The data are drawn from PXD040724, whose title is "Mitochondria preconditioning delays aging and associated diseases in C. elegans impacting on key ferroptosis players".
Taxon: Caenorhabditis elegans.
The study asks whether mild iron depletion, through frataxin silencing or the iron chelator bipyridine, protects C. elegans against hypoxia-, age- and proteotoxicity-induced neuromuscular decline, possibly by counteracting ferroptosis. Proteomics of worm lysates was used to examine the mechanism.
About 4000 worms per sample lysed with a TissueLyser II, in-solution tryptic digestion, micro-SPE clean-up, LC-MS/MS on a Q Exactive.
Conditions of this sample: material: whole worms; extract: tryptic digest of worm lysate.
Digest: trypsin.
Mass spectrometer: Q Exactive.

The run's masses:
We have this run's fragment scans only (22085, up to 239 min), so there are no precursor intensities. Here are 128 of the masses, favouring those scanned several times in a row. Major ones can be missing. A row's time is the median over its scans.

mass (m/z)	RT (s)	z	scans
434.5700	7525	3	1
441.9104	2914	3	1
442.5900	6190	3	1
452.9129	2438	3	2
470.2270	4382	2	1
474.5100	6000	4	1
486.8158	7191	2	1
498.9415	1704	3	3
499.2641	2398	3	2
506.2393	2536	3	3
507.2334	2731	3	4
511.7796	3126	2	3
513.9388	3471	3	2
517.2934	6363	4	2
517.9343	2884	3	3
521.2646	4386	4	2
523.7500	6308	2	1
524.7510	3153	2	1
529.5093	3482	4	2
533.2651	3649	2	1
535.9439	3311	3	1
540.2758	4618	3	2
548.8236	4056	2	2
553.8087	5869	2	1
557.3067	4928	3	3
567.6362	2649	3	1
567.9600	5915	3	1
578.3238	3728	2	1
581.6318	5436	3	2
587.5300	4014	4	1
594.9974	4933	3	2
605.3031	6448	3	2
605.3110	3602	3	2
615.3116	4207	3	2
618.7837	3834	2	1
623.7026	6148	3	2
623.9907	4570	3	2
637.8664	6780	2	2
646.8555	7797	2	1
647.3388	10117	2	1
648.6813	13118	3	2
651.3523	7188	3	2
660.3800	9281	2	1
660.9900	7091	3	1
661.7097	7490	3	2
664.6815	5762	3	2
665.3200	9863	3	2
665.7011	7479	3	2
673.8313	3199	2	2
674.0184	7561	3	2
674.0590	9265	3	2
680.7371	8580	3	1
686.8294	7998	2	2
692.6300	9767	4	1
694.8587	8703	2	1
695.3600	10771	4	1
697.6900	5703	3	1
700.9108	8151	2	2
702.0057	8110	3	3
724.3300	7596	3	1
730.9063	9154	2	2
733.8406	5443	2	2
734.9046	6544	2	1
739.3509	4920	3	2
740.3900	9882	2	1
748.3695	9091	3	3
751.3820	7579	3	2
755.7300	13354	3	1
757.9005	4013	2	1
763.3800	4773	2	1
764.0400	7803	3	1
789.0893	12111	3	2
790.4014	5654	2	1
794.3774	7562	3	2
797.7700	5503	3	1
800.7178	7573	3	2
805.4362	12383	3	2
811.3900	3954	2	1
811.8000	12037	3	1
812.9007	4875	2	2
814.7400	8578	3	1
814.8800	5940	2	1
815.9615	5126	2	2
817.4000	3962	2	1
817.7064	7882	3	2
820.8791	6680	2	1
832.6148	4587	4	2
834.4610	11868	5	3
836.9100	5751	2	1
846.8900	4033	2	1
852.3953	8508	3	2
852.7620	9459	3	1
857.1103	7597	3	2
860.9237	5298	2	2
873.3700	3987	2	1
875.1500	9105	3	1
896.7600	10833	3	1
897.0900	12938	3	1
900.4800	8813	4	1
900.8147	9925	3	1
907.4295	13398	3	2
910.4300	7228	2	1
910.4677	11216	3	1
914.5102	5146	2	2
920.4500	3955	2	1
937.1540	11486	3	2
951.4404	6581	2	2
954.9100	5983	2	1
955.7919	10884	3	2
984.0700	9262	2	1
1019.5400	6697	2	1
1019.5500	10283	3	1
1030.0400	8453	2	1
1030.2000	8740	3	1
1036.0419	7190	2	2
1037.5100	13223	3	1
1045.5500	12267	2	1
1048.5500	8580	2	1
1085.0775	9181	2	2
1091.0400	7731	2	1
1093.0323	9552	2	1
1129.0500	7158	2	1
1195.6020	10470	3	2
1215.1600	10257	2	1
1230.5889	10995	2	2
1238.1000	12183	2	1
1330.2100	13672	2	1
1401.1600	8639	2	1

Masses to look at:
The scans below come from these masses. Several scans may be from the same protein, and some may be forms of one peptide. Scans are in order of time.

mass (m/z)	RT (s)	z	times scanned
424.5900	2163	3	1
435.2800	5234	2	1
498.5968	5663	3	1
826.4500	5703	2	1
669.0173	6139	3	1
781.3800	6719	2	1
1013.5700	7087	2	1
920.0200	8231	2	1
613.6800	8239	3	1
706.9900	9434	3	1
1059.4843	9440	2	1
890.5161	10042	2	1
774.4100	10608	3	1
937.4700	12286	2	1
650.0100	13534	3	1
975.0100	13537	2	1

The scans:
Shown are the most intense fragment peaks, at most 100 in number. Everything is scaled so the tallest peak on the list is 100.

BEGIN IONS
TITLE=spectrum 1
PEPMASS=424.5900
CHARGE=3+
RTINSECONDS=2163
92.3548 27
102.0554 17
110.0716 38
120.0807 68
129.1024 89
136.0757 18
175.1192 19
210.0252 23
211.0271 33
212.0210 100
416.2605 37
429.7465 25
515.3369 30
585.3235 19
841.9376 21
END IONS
Candidates, best first:
#1 KNVSSIQVAVAR | very likely
Matched peaks: 175.1192 y1, 416.2605 y4, 515.3369 y5

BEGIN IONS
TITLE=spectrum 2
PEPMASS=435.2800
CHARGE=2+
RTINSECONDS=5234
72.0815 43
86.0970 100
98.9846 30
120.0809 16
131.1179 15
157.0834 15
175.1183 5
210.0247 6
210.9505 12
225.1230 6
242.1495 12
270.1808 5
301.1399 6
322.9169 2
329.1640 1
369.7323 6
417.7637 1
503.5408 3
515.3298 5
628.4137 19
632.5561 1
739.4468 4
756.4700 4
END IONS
Candidates, best first:
#1 LQLNLIR | very likely
From: Histidine ammonia-lyase (haly-1, Q20502)
Matched peaks: 175.1183 y1, 515.3298 y4, 628.4137 y5, 756.4700 y6, 242.1495 b2, 739.4468 y6-17, 225.1230 b2-17, 86.0970 L/I immonium

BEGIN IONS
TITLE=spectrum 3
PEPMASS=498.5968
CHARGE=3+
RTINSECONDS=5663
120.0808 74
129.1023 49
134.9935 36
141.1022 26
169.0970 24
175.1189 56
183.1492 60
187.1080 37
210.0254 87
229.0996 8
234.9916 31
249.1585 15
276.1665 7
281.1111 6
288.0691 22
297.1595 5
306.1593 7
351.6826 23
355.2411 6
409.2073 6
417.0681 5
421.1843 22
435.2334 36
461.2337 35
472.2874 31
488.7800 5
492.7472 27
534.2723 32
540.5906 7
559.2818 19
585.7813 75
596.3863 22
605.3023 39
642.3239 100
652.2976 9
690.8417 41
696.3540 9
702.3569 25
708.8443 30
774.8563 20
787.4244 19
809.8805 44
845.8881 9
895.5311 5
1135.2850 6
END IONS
Candidates, best first:
#1 LPLADDYFEVRR | near certain
From: Histidine ammonia-lyase (haly-1, Q20502)
Matched peaks: 175.1189 y1, 435.2334 y6(2+), 492.7472 y7(2+), 585.7813 y9(2+), 642.3239 y10(2+), 690.8417 y11(2+), 183.1492 a2, 120.0808 F immonium
Further peaks fit a co-eluting peptide: GTHGDC(cam)HALRPTLMAAVPAIMDR (5+), giving 421.1843 y3, 534.2723 y4, 605.3023 y5, 702.3569 y6

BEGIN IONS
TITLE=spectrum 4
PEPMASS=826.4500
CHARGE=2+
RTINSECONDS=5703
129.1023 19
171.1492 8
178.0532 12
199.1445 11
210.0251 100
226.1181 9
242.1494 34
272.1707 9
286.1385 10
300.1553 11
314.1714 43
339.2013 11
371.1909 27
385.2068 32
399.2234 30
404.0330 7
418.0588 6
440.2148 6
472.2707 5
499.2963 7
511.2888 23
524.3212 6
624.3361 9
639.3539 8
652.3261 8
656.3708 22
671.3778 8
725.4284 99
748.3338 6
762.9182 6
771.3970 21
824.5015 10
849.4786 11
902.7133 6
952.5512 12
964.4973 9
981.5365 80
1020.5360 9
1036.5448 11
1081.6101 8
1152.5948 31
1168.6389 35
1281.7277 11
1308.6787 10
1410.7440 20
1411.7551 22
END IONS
Candidates, best first:
#1 IQELSEQVPVGSIPR | near certain
From: DNA replication licensing factor MCM7 (mcm-7, O16297)
Matched peaks: 272.1707 y2, 725.4284 y7, 824.5015 y8, 952.5512 y9, 1081.6101 y10, 1168.6389 y11, 1281.7277 y12, 1410.7440 y13, 242.1494 b2, 371.1909 b3, 511.2888 y5-18, 1411.7551 y13 iso1

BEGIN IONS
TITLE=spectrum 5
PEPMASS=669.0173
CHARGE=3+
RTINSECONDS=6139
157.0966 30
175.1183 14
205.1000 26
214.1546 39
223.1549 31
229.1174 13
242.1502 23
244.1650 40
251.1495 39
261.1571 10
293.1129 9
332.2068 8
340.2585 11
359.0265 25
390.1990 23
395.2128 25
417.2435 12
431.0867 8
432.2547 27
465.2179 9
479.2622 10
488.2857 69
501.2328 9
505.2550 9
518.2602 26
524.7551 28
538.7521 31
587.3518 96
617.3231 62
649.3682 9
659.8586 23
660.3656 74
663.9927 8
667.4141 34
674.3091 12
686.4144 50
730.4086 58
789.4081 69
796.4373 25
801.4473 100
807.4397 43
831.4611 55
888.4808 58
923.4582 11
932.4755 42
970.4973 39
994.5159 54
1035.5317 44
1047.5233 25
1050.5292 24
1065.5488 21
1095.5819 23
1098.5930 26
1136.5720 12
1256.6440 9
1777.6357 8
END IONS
Candidates, best first:
#1 HLVEIGTGYFVELDREK | near certain
From: Probable prefoldin subunit 5 (pfd-5, Q21993)
Matched peaks: 432.2547 y3, 660.3656 y5, 789.4081 y6, 395.2128 y6(2+), 888.4808 y7, 1035.5317 y8, 251.1495 b2, 479.2622 b4, 649.3682 b6, 807.4397 b8, 970.4973 b9, 332.2068 b3-18, 223.1549 a2
Further peaks fit a co-eluting peptide: TC(cam)HKFPTGFMDVVAIER (3+), giving 175.1183 y1, 417.2435 y3, 587.3518 y5, 674.3091 b5, 686.4144 y6, 801.4473 y7, 1136.5720 y10

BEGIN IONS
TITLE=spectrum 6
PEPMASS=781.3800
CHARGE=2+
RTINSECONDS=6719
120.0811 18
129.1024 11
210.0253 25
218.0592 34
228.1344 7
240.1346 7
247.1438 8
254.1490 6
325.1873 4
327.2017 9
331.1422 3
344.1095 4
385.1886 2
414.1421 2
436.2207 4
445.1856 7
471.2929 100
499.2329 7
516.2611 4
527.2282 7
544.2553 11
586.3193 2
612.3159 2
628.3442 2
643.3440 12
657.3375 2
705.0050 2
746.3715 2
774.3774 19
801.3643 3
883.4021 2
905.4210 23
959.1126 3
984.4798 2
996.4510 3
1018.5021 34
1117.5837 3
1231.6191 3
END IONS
Candidates, best first:
#1 GC(cam)INVLMMGDPGVAK | near certain
From: DNA replication licensing factor MCM7 (mcm-7, O16297)
Matched peaks: 471.2929 y5, 586.3193 y6, 643.3440 y7, 774.3774 y8, 905.4210 y9, 1018.5021 y10, 1117.5837 y11, 1231.6191 y12, 218.0592 b2, 331.1422 b3, 445.1856 b4, 544.2553 b5, 657.3375 b6, 129.1024 y1-18, 527.2282 b5-17, 516.2611 a5, 228.1344 int(IN), 254.1490 int(PGV), 325.1873 int(PGVA), 327.2017 int(INV)

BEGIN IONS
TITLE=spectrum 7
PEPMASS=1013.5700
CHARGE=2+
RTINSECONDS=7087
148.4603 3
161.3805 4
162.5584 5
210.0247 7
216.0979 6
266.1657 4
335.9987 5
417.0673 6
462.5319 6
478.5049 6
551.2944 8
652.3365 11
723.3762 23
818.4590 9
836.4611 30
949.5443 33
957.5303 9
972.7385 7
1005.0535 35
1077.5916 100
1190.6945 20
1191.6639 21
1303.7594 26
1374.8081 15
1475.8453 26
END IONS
Candidates, best first:
#1 IATAGHTALIPLSESLYIR | very likely
From: Probable prefoldin subunit 5 (pfd-5, Q21993)
Matched peaks: 1077.5916 y9, 1303.7594 y11, 1374.8081 y12, 1475.8453 y13, 551.2944 b6, 652.3365 b7, 723.3762 b8, 836.4611 b9, 949.5443 b10, 1005.0535 p-17(2+)

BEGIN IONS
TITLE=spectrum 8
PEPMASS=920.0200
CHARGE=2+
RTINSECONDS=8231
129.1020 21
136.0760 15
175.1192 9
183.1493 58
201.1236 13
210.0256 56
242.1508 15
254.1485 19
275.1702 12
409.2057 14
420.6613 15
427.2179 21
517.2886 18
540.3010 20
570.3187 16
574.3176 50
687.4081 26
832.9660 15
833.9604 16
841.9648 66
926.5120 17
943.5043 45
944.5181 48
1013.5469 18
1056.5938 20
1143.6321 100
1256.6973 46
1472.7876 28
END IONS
Candidates, best first:
#1 GVPLSELSLQQLGELQK | near certain
From: Probable prefoldin subunit 5 (pfd-5, Q21993)
Matched peaks: 275.1702 y2, 517.2886 y4, 574.3176 y5, 687.4081 y6, 943.5043 y8, 1056.5938 y9, 1143.6321 y10, 1256.6973 y11, 1472.7876 y13, 841.9648 y15(2+), 254.1485 b3, 832.9660 y15-18(2+), 129.1020 a2, 201.1236 int(LS), 242.1508 int(LQ), 427.2179 int(PLSE), 540.3010 int(PLSEL)

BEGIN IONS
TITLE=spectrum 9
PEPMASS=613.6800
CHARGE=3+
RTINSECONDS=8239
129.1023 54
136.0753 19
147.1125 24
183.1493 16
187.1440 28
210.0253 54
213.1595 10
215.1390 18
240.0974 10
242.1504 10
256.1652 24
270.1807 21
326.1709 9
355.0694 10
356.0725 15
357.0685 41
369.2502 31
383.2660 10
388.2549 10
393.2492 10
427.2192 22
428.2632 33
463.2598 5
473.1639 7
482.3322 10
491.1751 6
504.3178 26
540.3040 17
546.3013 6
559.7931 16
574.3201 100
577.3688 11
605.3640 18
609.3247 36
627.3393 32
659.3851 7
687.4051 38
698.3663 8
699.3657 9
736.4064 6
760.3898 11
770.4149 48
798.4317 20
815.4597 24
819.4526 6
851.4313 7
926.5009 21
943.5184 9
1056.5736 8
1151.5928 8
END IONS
The same neutral mass as scan 8, in a different charge state and at about the same time. Shared peaks include scan 8's y5, y6 and y8.
Candidates, best first:
#1 GVPLSELSLQQLGELQK | very likely
From: Probable prefoldin subunit 5 (pfd-5, Q21993)
Matched peaks: 147.1125 y1, 388.2549 y3, 574.3201 y5, 687.4051 y6, 815.4597 y7, 943.5184 y8, 798.4317 y7-17, 926.5009 y8-17, 463.2598 y8-18(2+), 129.1023 a2, 427.2192 int(PLSE), 540.3040 int(PLSEL)

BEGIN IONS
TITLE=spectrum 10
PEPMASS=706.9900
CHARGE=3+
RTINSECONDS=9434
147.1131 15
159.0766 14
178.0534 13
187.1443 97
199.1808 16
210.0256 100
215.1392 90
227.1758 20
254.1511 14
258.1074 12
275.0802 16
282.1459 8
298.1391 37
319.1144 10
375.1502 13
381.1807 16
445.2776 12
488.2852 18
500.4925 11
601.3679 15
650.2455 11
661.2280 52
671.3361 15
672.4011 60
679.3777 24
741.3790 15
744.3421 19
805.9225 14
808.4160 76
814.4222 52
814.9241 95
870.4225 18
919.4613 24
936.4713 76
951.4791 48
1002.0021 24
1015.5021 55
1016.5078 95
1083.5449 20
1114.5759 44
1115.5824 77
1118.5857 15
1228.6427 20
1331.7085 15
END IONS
Candidates, best first:
#1 NC(cam)EQELNFFQESFNALK selected as M+1 | likely
#2 NC(cam)EQELN(deam)FFQESFNALK | long shot
A deamidated peptide is hard to tell from a heavier isotope of the unmodified one.
From: Probable prefoldin subunit 5 (pfd-5, Q21993)
Matched peaks (top candidate): 147.1131 y1, 445.2776 y4, 679.3777 y6, 808.4160 y7, 936.4713 y8, 1083.5449 y9, 275.0802 b2, 661.2280 b5, 919.4613 y8-17

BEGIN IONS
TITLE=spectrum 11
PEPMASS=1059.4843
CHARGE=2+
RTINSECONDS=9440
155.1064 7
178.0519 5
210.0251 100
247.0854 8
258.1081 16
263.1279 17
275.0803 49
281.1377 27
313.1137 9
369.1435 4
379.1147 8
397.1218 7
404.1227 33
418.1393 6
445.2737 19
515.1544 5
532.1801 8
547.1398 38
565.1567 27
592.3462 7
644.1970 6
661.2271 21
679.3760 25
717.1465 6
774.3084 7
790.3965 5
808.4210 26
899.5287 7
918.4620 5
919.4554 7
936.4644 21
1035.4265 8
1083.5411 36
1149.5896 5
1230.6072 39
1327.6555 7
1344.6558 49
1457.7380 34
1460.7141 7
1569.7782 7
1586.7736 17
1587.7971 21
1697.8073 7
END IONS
Candidates, best first:
#1 NC(cam)EQELNFFQESFNALK | near certain
From: Probable prefoldin subunit 5 (pfd-5, Q21993)
Matched peaks: 445.2737 y4, 592.3462 y5, 679.3760 y6, 808.4210 y7, 936.4644 y8, 1083.5411 y9, 1230.6072 y10, 1344.6558 y11, 1457.7380 y12, 1586.7736 y13, 275.0803 b2, 404.1227 b3, 532.1801 b4, 661.2271 b5, 774.3084 b6, 1035.4265 b8, 790.3965 y7-18, 918.4620 y8-18, 919.4554 y8-17, 1327.6555 y11-17, 1569.7782 y13-17, 1697.8073 y14-17, 515.1544 b4-17, 644.1970 b5-17, 247.0854 a2, 258.1081 int(EQ), 418.1393 int(C(cam)EQ)

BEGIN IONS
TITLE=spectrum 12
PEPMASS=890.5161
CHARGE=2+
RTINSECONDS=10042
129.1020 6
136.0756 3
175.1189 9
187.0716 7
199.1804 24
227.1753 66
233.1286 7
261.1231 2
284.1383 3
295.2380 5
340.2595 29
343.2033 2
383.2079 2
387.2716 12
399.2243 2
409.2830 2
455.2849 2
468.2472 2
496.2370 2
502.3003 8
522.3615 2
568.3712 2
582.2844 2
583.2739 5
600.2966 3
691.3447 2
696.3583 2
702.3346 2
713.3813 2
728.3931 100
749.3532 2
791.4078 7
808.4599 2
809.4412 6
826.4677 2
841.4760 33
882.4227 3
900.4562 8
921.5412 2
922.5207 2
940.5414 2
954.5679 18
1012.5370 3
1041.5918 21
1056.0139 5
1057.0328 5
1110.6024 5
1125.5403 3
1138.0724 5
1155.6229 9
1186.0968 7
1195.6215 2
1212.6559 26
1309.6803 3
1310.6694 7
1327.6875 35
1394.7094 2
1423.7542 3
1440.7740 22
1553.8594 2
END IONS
Candidates, best first:
#1 LLILDGNSLLPEDLVR | near certain
From: Histidine ammonia-lyase (haly-1, Q20502)
Matched peaks: 175.1189 y1, 387.2716 y3, 502.3003 y4, 728.3931 y6, 841.4760 y7, 954.5679 y8, 1041.5918 y9, 1155.6229 y10, 1212.6559 y11, 1327.6875 y12, 1440.7740 y13, 1553.8594 y14, 227.1753 b2, 340.2595 b3, 568.3712 b5, 826.4677 b8, 1195.6215 y11-17, 1309.6803 y12-18, 1310.6694 y12-17, 1423.7542 y13-17, 808.4599 b8-18, 809.4412 b8-17, 921.5412 b9-18, 922.5207 b9-17, 199.1804 a2, 399.2243 int(ILDG), 455.2849 int(LILD)

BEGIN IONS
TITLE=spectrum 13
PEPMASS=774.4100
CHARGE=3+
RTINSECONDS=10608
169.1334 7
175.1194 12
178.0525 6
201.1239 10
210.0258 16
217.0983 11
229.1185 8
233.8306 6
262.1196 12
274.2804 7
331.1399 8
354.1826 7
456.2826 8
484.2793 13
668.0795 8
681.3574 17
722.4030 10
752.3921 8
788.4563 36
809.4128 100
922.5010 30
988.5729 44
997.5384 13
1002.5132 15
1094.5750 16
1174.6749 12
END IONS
Candidates, best first:
#1 EGLALINGTQMVTALGAYTLER | very likely
From: Histidine ammonia-lyase (haly-1, Q20502)
Matched peaks: 175.1194 y1, 681.3574 y5, 752.3921 y6, 809.4128 y7, 922.5010 y8, 1094.5750 y10, 484.2793 b5, 997.5384 b10, 1002.5132 y19-18(2+), 456.2826 a5, 201.1239 int(VT)

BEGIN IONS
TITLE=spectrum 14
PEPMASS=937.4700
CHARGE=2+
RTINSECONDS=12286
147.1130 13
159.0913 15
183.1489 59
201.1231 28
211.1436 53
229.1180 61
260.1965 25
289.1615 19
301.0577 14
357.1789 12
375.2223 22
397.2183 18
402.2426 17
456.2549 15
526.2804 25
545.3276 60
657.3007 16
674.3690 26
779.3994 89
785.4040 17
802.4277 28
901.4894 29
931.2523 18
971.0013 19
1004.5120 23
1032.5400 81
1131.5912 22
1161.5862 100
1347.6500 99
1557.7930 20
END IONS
Candidates, best first: unknown

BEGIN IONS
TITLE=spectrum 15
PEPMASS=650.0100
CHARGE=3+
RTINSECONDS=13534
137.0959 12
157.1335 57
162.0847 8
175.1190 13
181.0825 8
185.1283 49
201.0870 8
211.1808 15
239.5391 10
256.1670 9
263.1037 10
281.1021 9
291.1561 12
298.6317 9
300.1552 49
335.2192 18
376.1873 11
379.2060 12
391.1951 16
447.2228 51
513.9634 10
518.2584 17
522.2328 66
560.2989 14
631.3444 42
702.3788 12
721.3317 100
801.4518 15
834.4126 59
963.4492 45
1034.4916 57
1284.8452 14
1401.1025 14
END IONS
Candidates, best first:
#1 ALDFLAIAVAELAQMSER | near certain
From: Histidine ammonia-lyase (haly-1, Q20502)
Matched peaks: 175.1190 y1, 391.1951 y3, 522.2328 y4, 721.3317 y6, 834.4126 y7, 963.4492 y8, 1034.4916 y9, 185.1283 b2, 300.1552 b3, 447.2228 b4, 631.3444 b6, 157.1335 a2, 201.0870 int(AE), 256.1670 int(AIA), 263.1037 int(DF), 376.1873 int(LDF)

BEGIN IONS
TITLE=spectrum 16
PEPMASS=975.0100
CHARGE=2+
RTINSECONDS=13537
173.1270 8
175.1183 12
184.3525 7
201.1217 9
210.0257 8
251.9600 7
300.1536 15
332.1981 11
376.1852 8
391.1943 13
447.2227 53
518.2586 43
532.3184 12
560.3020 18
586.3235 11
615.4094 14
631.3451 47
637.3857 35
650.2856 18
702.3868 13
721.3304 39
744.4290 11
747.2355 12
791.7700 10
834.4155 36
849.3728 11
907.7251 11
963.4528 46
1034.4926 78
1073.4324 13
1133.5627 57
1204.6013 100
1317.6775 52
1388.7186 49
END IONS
Candidates, best first:
#1 ALDFLAIAVAELAQMSER selected as M+1 | near certain
From: Histidine ammonia-lyase (haly-1, Q20502)
Matched peaks: 175.1183 y1, 391.1943 y3, 650.2856 y5, 721.3304 y6, 834.4155 y7, 963.4528 y8, 1034.4926 y9, 1133.5627 y10, 1204.6013 y11, 1317.6775 y12, 1388.7186 y13, 300.1536 b3, 447.2227 b4, 560.3020 b5, 631.3451 b6, 744.4290 b7, 332.1981 int(FLA), 376.1852 int(LDF)

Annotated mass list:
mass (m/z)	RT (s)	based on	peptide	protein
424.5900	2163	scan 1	KNVSSIQVAVAR	-
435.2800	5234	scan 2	LQLNLIR	haly-1
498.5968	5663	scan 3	LPLADDYFEVRR	haly-1
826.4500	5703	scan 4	IQELSEQVPVGSIPR	mcm-7
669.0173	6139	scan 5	HLVEIGTGYFVELDREK	pfd-5
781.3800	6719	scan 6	GC(cam)INVLMMGDPGVAK	mcm-7
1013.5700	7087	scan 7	IATAGHTALIPLSESLYIR	pfd-5
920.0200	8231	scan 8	GVPLSELSLQQLGELQK	pfd-5
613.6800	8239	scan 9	GVPLSELSLQQLGELQK	pfd-5
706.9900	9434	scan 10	NC(cam)EQELNFFQESFNALK selected as M+1 (uncertain)	pfd-5
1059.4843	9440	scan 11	NC(cam)EQELNFFQESFNALK	pfd-5
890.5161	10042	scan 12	LLILDGNSLLPEDLVR	haly-1
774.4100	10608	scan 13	EGLALINGTQMVTALGAYTLER	haly-1
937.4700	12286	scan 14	unassigned	-
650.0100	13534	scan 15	ALDFLAIAVAELAQMSER	haly-1
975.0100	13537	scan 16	ALDFLAIAVAELAQMSER selected as M+1	haly-1

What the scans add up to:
- Scans 2, 3, 12, 13, 15 and 16: 5 peptides of Histidine ammonia-lyase (haly-1, Q20502). These scans cover residues 40-51, 129-144, 202-208, 317-338 and 468-485 of its 677 residues.
- Scans 4 and 6: 2 peptides of DNA replication licensing factor MCM7 (mcm-7, O16297). These scans cover residues 250-264 and 382-396 of its 730 residues.
- Scans 5, 7, 8, 9, 10 and 11: 4 peptides of Probable prefoldin subunit 5 (pfd-5, Q21993). These scans cover residues 7-40, 58-76 and 85-101 of its 152 residues.